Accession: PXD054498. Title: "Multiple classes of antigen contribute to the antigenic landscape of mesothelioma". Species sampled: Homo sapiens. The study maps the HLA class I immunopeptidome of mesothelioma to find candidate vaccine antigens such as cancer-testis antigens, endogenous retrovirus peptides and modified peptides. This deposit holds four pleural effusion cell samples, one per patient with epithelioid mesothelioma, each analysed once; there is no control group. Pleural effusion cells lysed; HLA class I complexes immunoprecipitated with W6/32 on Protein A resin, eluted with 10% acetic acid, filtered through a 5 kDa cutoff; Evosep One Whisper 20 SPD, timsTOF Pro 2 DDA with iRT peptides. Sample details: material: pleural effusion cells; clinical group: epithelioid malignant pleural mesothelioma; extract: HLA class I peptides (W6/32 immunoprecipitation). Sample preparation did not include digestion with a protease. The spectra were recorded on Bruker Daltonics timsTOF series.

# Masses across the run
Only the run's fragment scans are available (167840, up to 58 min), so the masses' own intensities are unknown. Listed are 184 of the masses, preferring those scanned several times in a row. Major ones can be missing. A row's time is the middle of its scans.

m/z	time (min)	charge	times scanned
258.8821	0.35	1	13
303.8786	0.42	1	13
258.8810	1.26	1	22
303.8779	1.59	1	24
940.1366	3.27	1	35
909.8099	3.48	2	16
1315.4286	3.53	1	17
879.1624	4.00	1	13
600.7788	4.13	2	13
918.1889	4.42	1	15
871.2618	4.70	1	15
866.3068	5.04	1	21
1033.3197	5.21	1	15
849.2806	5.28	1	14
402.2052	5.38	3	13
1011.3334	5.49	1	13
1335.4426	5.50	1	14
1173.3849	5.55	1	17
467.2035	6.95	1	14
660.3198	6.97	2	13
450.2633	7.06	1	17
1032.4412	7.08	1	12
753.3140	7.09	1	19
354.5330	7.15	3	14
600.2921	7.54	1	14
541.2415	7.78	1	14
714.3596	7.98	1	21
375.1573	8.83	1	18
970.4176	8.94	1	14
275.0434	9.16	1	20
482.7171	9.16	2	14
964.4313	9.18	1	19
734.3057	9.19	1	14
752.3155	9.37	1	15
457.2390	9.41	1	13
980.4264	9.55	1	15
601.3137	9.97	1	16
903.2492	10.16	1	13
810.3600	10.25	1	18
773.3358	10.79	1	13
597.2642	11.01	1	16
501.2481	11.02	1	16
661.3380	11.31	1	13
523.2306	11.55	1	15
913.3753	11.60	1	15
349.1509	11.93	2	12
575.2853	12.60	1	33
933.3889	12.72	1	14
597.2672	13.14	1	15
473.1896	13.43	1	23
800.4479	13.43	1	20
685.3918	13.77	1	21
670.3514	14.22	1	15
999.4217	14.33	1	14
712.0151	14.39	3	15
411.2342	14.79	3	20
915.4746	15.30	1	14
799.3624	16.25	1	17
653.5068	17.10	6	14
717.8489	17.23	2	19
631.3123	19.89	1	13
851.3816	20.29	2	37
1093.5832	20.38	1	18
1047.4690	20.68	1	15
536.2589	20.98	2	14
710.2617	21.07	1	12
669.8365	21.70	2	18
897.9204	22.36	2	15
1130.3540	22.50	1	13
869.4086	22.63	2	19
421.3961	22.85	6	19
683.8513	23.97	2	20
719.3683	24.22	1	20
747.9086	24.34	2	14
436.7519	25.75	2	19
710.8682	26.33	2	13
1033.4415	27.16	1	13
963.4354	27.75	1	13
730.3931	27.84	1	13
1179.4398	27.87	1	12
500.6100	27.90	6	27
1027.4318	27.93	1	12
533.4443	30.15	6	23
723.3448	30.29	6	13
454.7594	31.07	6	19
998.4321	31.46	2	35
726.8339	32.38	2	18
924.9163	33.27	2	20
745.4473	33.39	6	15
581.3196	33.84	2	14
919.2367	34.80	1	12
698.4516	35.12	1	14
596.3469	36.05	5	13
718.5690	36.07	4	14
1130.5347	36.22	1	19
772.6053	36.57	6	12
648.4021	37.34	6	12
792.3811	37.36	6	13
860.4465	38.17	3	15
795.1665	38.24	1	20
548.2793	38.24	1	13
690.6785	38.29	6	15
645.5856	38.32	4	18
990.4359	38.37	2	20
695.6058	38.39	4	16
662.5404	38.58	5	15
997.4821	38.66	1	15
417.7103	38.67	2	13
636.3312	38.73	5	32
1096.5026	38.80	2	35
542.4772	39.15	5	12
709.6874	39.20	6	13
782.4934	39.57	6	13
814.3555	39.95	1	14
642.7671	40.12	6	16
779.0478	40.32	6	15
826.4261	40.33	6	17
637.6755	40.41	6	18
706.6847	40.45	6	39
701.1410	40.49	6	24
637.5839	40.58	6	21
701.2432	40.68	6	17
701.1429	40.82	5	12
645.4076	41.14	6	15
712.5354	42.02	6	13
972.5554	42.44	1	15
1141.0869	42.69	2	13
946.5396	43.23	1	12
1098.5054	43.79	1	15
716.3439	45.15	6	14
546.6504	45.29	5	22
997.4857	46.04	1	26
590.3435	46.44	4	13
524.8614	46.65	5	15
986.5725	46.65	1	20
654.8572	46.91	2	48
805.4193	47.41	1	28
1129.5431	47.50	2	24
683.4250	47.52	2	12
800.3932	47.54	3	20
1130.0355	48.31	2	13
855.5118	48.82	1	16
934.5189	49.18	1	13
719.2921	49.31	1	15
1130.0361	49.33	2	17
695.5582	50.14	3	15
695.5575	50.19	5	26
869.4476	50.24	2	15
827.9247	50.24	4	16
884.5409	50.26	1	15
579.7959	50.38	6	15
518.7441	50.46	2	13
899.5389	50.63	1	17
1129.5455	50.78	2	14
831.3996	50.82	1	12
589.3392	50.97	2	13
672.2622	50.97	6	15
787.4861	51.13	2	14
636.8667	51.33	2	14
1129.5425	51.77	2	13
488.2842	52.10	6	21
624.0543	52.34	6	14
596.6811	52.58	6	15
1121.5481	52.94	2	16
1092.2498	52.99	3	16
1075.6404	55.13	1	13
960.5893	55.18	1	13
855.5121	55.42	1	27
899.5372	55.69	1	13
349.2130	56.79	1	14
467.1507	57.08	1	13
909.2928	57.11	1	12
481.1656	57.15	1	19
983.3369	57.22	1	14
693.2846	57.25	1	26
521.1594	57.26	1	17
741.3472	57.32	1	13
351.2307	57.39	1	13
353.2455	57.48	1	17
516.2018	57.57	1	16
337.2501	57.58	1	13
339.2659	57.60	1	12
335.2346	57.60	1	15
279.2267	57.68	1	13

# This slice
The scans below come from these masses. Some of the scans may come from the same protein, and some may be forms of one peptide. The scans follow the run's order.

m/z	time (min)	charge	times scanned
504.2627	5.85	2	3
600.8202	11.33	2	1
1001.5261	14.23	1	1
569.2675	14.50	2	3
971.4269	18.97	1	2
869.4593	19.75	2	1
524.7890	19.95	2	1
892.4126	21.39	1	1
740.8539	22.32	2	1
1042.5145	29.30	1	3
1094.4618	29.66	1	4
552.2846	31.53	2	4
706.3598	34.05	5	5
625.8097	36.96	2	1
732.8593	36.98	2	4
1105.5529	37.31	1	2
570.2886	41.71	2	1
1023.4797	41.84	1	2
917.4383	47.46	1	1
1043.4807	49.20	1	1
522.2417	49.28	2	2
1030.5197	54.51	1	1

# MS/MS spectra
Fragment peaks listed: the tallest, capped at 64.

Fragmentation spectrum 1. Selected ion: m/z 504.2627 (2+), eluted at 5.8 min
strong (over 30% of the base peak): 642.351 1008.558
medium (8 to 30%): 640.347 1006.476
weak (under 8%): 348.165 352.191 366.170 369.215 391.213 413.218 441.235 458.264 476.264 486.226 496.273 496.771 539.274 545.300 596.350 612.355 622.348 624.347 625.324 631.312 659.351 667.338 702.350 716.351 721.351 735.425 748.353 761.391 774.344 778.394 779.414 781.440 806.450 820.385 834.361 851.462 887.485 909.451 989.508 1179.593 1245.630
Match: EVHPSPVSR (prob. 90%)
Fragment ions:
ion	m/z
y6	642.351
b3	366.170
y7	779.414
y5	545.300
b3-H2O	348.165
y6-NH3	625.324
y4-NH3	441.235
y7-H2O	761.391
y4	458.264
y6-H2O	624.347

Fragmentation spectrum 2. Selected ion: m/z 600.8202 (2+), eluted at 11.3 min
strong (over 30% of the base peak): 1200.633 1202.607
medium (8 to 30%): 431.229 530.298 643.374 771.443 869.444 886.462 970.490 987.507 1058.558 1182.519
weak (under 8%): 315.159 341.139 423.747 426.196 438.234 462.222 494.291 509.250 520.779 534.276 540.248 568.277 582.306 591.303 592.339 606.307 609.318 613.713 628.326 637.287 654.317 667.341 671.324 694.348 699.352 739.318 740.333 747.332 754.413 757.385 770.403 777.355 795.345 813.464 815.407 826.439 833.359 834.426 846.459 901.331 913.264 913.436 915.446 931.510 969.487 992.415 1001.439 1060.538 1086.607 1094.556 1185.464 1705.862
Match: AAATDQLVQQR (prob. 99%)
Fragment ions:
ion	m/z
y7	886.462
y8	987.507
y4	530.298
y6	771.443
y3	431.229
y7-NH3	869.444
y9	1058.558
y5	643.374
y8-NH3	970.490
b7	671.324
y6-NH3	754.413
y9-H2O²⁺	520.779
b6-H2O	540.248
y8-H2O	969.487
b4	315.159
b8	770.403
b7-NH3	654.317

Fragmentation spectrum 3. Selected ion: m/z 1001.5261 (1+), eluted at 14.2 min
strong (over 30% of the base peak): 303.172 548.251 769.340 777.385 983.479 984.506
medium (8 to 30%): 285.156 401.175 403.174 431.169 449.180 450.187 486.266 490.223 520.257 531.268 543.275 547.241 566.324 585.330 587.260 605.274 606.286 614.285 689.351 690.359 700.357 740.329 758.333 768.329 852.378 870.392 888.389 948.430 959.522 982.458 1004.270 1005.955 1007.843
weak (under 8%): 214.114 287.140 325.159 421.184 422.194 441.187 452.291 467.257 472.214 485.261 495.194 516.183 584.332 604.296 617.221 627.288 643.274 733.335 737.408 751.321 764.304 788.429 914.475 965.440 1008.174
Match: NVAISVDQR (prob. 99%)
Fragment ions:
ion	m/z
p-NH3	984.506
y2	303.172
p-H2O	983.479
y5-NH3	587.260
y6-NH3	700.357
b3	285.156
b6-H2O	566.324
b5-H2O	467.257
b6	584.332
b5	485.261
y7	788.429
y5	604.296
b2	214.114
Probable co-eluting peptide: SHSHVGYTL, charge 1, m/z 1000.48; its peaks: b4 449.180, b5 548.251, b6 605.274, y6 689.351, b7 768.329

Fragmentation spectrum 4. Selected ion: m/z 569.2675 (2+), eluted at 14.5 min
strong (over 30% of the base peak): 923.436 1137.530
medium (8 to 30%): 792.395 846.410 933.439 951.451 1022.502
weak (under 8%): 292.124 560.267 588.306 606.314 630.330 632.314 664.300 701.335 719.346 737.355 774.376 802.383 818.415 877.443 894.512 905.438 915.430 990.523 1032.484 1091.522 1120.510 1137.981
Match: DVMKRSESW (prob. 99%)
Fragment ions:
ion	m/z
p	1137.530
y7	923.436
y6	792.395
b8	933.439
b7	846.410
y8	1022.502
y5	664.300
a8	905.438
b8-H2O	915.430
a7	818.415
p-H2O²⁺	560.267
y6-H2O	774.376
b5	630.330
y2	292.124

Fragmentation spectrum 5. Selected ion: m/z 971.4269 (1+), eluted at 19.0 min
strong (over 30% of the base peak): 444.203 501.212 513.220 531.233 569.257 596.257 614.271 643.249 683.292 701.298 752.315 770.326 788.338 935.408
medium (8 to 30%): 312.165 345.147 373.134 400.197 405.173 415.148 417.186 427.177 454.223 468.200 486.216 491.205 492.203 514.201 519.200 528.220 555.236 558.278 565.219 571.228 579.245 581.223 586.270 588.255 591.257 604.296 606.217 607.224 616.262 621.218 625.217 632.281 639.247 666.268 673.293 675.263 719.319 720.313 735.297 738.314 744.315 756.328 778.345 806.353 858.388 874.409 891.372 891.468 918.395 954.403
Match: NTIDSTSSF (prob. 99%)
Fragment ions:
ion	m/z
b6-H2O	614.271
b4	444.203
b8-H2O	788.338
b7-H2O	701.298
b5	531.233
b5-H2O	513.220
y6	643.249
b6	632.281
y7	756.328
a8	778.345
p-NH3	954.403
int. TIDS	417.186
b4-NH3	427.177
b5-NH3	514.201
y7-H2O	738.314
y5	528.220
b7	719.319
b8	806.353

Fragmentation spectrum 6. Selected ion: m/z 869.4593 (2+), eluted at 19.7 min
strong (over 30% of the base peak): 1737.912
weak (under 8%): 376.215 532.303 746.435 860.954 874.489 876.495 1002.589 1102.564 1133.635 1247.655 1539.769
Match: VVYENMKQTLGVTQK (prob. 99%)
Fragment ions:
ion	m/z
p	1737.912
y13	1539.769
y5	532.303
y9	1002.589
y8	874.489
y11	1247.655
y10	1133.635
y3	376.215
y7	746.435

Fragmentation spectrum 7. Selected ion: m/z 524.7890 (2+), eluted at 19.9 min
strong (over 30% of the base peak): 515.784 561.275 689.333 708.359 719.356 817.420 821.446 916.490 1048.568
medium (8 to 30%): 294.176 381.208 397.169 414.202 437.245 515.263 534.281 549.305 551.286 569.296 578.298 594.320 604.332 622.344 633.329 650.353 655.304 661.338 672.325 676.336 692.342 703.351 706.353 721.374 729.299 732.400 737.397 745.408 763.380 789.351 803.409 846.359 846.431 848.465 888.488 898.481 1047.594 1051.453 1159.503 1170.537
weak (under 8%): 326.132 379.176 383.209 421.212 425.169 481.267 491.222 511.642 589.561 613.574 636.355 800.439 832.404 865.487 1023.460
Match: QVINNVSKF (prob. 99%)
Fragment ions:
ion	m/z
y7	821.446
y6	708.359
p-H2O²⁺	515.784
p	1048.568
b6-H2O	650.353
b5-H2O	551.286
b7-H2O	737.397
y3	381.208
y5	594.320
b4-H2O	437.245
b5	569.296
y2	294.176
b8-H2O	865.487

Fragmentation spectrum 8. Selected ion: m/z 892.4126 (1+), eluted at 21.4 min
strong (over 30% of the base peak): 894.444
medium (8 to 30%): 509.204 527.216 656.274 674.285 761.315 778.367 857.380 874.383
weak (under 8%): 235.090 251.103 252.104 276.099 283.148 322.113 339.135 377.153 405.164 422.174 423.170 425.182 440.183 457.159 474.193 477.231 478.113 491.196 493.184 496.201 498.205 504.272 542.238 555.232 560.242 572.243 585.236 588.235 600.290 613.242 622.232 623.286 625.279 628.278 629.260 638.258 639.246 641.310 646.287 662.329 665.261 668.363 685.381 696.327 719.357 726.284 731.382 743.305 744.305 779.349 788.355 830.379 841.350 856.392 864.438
Match: NHSTSFSL (prob. 99%)
Fragment ions:
ion	m/z
b6-H2O	656.274
b6	674.285
y7	778.367
b7	761.315
b5-H2O	509.204
b5	527.216
b3	339.135
b4-H2O	422.174
b2	252.104
b4	440.183
a6	646.287
b7-H2O	743.305
b4-H2O+i	423.170
y6	641.310

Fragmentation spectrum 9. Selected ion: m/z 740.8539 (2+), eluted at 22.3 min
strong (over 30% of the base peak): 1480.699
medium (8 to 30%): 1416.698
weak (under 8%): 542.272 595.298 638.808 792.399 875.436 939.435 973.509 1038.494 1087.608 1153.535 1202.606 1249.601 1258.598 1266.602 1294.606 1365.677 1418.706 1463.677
Relative to scan 4, this peptide measures about 343.17 Da heavier. Recurring here: scan 4's y6. Moved by the same mass: scan 4's b5 to 973.509 (b8 here), y7 to 1266.602 (y10 here), y8 to 1365.677 (y11 here).
Match: DVIDVM[Oxidation]KRSESW (prob. 99%)
Fragment ions:
ion	m/z
p	1480.699
y9	1153.535
y10	1266.602
y7	939.435
y6	792.399
y10-CH4SO	1202.606
y7-CH4SO	875.436
b8	973.509
y8	1038.494
b10²⁺	595.298
y11	1365.677
y10-NH3	1249.601
b11²⁺	638.808
b11-H2O	1258.598
b5	542.272

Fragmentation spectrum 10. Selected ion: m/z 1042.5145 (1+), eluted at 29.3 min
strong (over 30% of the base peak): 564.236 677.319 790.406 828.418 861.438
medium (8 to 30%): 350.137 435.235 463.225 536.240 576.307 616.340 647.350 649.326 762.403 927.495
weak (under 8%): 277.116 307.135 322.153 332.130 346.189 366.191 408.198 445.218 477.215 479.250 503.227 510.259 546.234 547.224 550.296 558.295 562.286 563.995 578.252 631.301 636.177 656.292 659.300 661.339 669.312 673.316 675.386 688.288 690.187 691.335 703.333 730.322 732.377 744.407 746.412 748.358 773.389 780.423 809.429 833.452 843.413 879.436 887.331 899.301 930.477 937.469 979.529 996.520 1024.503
Match: DVPDHIIAY (prob. 99%)
Fragment ions:
ion	m/z
b6	677.319
b7	790.406
b5	564.236
b8	861.438
y7	828.418
a6	649.326
int. PDHI	463.225
int. PDHII	576.307
int. PDHIIA	647.350
a5	536.240
a7	762.403
y5	616.340
int. PDH	350.137
a8	833.452
p-H2O	1024.503
int. DHII	479.250

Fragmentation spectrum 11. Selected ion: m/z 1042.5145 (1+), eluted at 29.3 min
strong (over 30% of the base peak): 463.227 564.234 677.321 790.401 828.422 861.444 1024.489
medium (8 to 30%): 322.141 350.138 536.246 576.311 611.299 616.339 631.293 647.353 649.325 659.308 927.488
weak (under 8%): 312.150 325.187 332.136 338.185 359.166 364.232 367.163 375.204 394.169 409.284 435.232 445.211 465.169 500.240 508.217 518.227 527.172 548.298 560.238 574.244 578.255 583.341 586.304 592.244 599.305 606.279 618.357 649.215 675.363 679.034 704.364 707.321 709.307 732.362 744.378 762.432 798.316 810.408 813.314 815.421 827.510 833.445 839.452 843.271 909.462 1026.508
The same precursor as scan 10 and at about the same time. The peaks in common include that scan's b5, b6, b7, b8, y5 and y7.
Match: DVPDHIIAY (prob. 99%)
Fragment ions:
ion	m/z
b6	677.321
b7	790.401
b5	564.234
b8	861.444
y7	828.422
int. PDHI	463.227
p-H2O	1024.489
int. PDHII	576.311
a5	536.246
a6	649.325
int. PDH	350.138
int. PDHIIA	647.353
y8	927.488
y5	616.339
b6-H2O	659.308
a8	833.445
b3	312.150
int. HII	364.232
y7-H2O	810.408
y8-H2O	909.462

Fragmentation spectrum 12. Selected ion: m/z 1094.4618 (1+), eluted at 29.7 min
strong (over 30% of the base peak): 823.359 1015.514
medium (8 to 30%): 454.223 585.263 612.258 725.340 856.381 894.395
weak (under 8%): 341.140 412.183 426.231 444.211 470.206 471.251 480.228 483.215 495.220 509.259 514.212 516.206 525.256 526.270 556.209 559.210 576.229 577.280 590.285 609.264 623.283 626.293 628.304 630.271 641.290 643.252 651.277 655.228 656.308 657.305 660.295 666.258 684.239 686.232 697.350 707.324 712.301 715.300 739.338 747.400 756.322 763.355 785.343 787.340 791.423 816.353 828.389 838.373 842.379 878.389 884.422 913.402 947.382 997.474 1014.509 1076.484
Match: AEAPGGELMGY (prob. 90%)
Fragment ions:
ion	m/z
y8	823.359
b9	856.381
b8	725.340
b7	612.258
y9	894.395
int. PGGELM	585.263
int. PGGEL	454.223
b10	913.402
int. PGGE	341.140
b9-H2O	838.373
b8-H2O	707.324
a9	828.389
b6	483.215
a8	697.350
y6-H2O	651.277

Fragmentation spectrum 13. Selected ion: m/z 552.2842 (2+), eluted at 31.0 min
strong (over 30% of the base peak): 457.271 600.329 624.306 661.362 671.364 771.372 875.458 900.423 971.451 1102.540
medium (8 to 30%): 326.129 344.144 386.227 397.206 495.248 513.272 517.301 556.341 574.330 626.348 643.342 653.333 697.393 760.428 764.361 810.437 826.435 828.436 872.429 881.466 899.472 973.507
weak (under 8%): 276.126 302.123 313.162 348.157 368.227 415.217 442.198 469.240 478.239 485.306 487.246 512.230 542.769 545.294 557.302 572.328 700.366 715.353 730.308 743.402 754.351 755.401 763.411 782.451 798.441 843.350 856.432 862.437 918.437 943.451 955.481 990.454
Match: EVDVSGKIAW (prob. 99%)
Fragment ions:
ion	m/z
y8	875.458
y6	661.362
b3-H2O	326.129
y5	574.330
y7	760.428
b9-H2O	881.466
y6-H2O	643.342
b8-H2O	810.437
b8	828.436
b3	344.144
b9	899.472
y4	517.301
y7-NH3	743.402
b7	715.353
y2	276.126
b5-H2O	512.230
y5-NH3	557.302

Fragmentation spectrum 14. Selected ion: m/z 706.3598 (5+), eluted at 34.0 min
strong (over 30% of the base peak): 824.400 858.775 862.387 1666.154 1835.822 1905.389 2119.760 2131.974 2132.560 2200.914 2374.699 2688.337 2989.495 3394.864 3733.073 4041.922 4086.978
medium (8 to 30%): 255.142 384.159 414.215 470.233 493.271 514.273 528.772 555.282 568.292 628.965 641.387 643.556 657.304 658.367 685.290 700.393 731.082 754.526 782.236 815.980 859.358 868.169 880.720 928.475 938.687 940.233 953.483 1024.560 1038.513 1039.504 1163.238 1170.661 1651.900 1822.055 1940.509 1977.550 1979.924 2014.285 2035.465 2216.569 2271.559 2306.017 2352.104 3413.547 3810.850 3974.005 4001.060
Match: no peptide assigned

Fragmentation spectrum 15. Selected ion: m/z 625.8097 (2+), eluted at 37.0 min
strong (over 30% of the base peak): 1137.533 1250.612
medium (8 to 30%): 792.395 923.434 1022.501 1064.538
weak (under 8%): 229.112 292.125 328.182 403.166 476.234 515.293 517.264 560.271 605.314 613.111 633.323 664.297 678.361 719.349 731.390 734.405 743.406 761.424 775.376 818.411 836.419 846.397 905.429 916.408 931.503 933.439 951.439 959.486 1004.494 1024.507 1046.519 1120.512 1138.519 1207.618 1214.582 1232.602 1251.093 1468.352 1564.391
Relative to scan 4, this peptide measures about 113.08 Da heavier. Recurring here: that scan's y2, y5, y6, y7 and y8. Shifted by that mass: scan 4's b5 to 743.406 (b6 here), b7 to 959.486 (b8 here), b8 to 1046.519 (b9 here).
Match: IDVMKRSESW (prob. 99%)
Fragment ions:
ion	m/z
p	1250.612
y9	1137.533
y8	1022.501
y7	923.434
y6	792.395
y5	664.297
b8	959.486
y9-NH3	1120.512
b9	1046.519
b6	743.406
y7-H2O	905.429
y9+i	1138.519
y6-NH3	775.376
b3	328.182
y9-H2O²⁺	560.271
y8-H2O	1004.494
y3-H2O	403.166
b2	229.112
y2	292.125
a8	931.503

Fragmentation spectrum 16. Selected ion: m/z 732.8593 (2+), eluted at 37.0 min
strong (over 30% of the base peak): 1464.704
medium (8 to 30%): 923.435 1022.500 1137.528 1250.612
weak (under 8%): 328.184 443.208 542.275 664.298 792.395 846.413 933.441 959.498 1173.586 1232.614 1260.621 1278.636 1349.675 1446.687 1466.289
Compared with scan 9, the neutral mass is about 15.99 Da lighter. Shared peaks include that scan's b5 and y6. Moved by the same mass: that scan's y7 to 923.435, y8 to 1022.500, y9 to 1137.528, y10 to 1250.612, y11 to 1349.675.
Match: DVIDVMKRSESW (prob. 99%)
Fragment ions:
ion	m/z
p	1464.704
y10	1250.612
y9	1137.528
y7	923.435
y8	1022.500
y6	792.395
y5	664.298
b4	443.208
y11	1349.675
b10	1173.586
b11	1260.621
a11	1232.614
b5	542.275
b3	328.184

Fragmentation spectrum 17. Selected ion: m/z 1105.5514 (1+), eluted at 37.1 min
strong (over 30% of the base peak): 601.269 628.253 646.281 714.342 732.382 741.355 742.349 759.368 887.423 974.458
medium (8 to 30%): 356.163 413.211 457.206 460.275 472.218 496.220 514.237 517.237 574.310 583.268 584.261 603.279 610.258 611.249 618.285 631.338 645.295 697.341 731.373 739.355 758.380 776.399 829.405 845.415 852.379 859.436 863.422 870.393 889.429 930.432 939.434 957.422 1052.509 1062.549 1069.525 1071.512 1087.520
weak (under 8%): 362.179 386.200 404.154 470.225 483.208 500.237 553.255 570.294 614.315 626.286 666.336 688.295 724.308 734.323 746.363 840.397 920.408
Match: ELMTGNIQSL (prob. 99%)
Fragment ions:
ion	m/z
b7	759.368
b7-NH3	742.349
b6	646.281
y7	732.382
b7-H2O	741.355
b8	887.423
b9	974.458
b8-NH3	870.393
b9-NH3	957.422
y8	863.422
b5-H2O	514.237
y6	631.338
y8-H2O	845.415
a8	859.436
a7	731.373
int. GNIQ	413.211
y4	460.275
a6	618.285
y5	574.310
int. TGNI	386.200
int. MTGN	404.154
y6-NH3	614.315

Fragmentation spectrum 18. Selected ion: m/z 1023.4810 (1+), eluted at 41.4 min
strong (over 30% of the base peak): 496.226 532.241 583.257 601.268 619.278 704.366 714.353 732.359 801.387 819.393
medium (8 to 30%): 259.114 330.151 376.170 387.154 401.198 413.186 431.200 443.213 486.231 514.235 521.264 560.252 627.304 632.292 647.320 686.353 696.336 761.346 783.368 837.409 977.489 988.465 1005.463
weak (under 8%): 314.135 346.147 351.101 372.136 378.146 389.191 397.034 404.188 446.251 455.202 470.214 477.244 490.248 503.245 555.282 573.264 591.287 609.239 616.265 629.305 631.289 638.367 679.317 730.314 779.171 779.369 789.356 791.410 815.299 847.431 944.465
Match: PPPTPHSQY (prob. 90%); ELMGPVSSGF (prob. 5%)
Another sequence also explains some of the peaks.
Fragment ions for the first candidate:
ion	m/z
b7	714.353
y6	732.359
p-H2O	1005.463
b7-H2O	696.336
a7	686.353
b6	627.304
b5	490.248
y5	631.289

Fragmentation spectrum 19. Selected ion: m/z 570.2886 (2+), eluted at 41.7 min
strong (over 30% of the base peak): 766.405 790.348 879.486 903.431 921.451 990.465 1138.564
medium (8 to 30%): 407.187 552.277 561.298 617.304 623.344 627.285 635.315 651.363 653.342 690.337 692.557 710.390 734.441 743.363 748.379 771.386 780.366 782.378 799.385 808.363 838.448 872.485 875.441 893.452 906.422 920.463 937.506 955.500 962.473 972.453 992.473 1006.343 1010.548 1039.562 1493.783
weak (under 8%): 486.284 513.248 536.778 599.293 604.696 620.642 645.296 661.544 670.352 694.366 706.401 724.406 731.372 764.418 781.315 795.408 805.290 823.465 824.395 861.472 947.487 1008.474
Match: EMIDRYLSL (prob. 99%)
Fragment ions:
ion	m/z
y7	879.486
y6	766.405
b7-H2O	903.431
b6-H2O	790.348
b7	921.451
b8-H2O	990.465
y6-H2O	748.379
a7	893.452
b6	808.363
b5-H2O	627.285
a6	780.366
y8	1010.548
a5	617.304
b8	1008.474
y7-H2O	861.472
b5	645.296

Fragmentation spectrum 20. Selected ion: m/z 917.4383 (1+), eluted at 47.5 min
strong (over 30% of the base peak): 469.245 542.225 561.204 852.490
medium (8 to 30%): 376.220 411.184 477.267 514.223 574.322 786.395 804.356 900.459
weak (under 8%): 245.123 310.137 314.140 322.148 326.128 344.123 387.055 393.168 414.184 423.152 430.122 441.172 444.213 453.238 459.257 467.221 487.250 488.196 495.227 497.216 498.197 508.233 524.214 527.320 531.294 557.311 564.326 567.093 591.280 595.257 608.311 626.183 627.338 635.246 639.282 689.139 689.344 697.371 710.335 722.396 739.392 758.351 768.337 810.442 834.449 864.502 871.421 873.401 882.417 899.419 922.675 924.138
Match: MPDPTPFL (prob. 99%)
Fragment ions:
ion	m/z
b5	542.225
y3	376.220
y5	574.322
y7	786.395
y4	477.267
a5	514.223
int. PDPT	411.184
b5-H2O	524.214
p-H2O	899.419
b6	639.282
y6	689.344
b4	441.172
b3	344.123
b7-H2O	768.337
int. PDP	310.137
y4-H2O	459.257
int. PDPTP	508.233

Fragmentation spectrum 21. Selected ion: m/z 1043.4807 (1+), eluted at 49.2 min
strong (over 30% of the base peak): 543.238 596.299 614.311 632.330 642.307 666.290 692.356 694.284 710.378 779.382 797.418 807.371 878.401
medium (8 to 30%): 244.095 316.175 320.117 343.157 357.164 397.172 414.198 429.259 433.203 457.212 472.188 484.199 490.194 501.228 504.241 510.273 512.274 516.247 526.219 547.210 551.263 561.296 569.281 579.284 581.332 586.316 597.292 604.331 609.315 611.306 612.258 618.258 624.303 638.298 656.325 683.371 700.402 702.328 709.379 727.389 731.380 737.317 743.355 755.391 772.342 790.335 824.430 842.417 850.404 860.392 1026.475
Match: DMKDGFLAF (prob. 99%)
Fragment ions:
ion	m/z
b8	878.401
b6	694.284
b7	807.371
a7	779.382
a6	666.290
y7	797.418
b4	490.194
a8	850.404
b5	547.210
b4-H2O	472.188
int. DGF	320.117
p-NH3	1026.475
b8-H2O	860.392
int. DGFL	433.203
b7-NH3	790.335

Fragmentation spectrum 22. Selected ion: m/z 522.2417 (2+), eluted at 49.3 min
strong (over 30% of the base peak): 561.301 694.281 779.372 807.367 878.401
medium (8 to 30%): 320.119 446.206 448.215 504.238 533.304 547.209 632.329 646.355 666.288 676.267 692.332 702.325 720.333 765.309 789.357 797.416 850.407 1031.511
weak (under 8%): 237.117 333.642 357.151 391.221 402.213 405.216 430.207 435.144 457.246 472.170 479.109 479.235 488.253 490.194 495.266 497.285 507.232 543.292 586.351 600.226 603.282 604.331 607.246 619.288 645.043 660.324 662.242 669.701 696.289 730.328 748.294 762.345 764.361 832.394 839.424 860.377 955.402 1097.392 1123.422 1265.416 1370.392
Same neutral mass as scan 21, at another charge and at about the same time. Shared peaks include scan 21's b4, b5, b6, b7, b8 and y7.
Match: DMKDGFLAF (prob. 99%)
Fragment ions:
ion	m/z
b6	694.281
b7	807.367
b8	878.401
a7	779.372
a8	850.407
y7	797.416
a6	666.288
b7-H2O	789.357
int. KDGF	448.215
b6-H2O	676.267
b5	547.209
int. DGF	320.119
b4	490.194
b3-H2O	357.151

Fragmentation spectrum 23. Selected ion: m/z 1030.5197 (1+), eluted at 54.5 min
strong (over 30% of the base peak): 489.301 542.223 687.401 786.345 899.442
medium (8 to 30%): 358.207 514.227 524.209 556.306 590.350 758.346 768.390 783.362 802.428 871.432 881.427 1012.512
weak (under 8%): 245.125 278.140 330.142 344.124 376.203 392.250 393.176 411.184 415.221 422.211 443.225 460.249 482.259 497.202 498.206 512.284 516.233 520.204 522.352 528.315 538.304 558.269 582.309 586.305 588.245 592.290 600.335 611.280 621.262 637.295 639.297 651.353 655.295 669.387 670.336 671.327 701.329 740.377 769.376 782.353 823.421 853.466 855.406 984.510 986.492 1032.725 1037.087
Relative to scan 20, this peptide measures about 113.08 Da heavier. Recurring here: that scan's b3 and b5. Shifted by that mass: scan 20's y3 to 489.301 (y4 here), y4 to 590.350 (y5 here), y5 to 687.401 (y6 here), y6 to 802.428 (y7 here).
Match: MPDPTPFLL (prob. 99%)
Fragment ions:
ion	m/z
y6	687.401
y4	489.301
b5	542.223
b7	786.345
int. PTPFL	556.306
int. PFL	358.207
y7	802.428
p-H2O	1012.512
a7	758.346
a5	514.227
b5-H2O	524.209
b8-H2O	881.427
y5	590.350
int. PTPF	443.225
int. PDPT	411.184
int. PDPTPF	655.295
int. PF	245.125
y6-H2O	669.387
b3	344.124
b6-H2O	621.262
y3	392.250

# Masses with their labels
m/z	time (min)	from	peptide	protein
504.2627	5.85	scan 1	EVHPSPVSR	-
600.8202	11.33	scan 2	AAATDQLVQQR	TRIM22
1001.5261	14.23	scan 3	NVAISVDQR	TRIM22
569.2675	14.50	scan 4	DVMKRSESW	TRIM22
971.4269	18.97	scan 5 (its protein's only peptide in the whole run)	NTIDSTSSF	CABLES1 (rests on one peptide)
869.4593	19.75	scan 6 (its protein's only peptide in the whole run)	VVYENMKQTLGVTQK	SLC25A24 (rests on one peptide)
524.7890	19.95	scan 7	QVINNVSKF	ANO6
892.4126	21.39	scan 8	NHSTSFSL	MADD
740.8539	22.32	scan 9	DVIDVM[Oxidation]KRSESW	TRIM22
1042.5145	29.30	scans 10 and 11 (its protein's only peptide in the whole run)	DVPDHIIAY	KIAA1217 (rests on one peptide)
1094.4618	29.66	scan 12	AEAPGGELMGY	NAA20
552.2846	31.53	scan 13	EVDVSGKIAW	TRIM22
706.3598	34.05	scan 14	unknown	-
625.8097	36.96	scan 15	IDVMKRSESW	TRIM22
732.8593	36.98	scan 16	DVIDVMKRSESW	TRIM22
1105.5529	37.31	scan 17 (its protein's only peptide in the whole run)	ELMTGNIQSL	CENPQ (rests on one peptide)
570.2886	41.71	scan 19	EMIDRYLSL	MADD
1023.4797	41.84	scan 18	PPPTPHSQY	LRP5
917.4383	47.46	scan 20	MPDPTPFL	CCDC92
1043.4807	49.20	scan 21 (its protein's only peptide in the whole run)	DMKDGFLAF	TRAPPC1 (rests on one peptide)
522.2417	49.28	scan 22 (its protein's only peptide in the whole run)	DMKDGFLAF	TRAPPC1 (rests on one peptide)
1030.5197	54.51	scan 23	MPDPTPFLL	CCDC92

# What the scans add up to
- Scans 2, 3, 4, 9, 13, 15 and 16: 6 peptides of E3 ubiquitin-protein ligase TRIM22 (TRIM22, Q8IYM9). These scans cover residues 217-227, 251-262, 313-321 and 358-367 of its 498 residues.
- Scans 8 and 19: 2 peptides of MAP kinase-activating death domain protein (MADD, Q8WXG6). These scans cover residues 856-863 and 1347-1355 of its 1647 residues.
- Scans 20 and 23: 2 peptides of Coiled-coil domain-containing protein 92 (CCDC92, Q53HC0). These scans cover residues 240-248 of its 331 residues.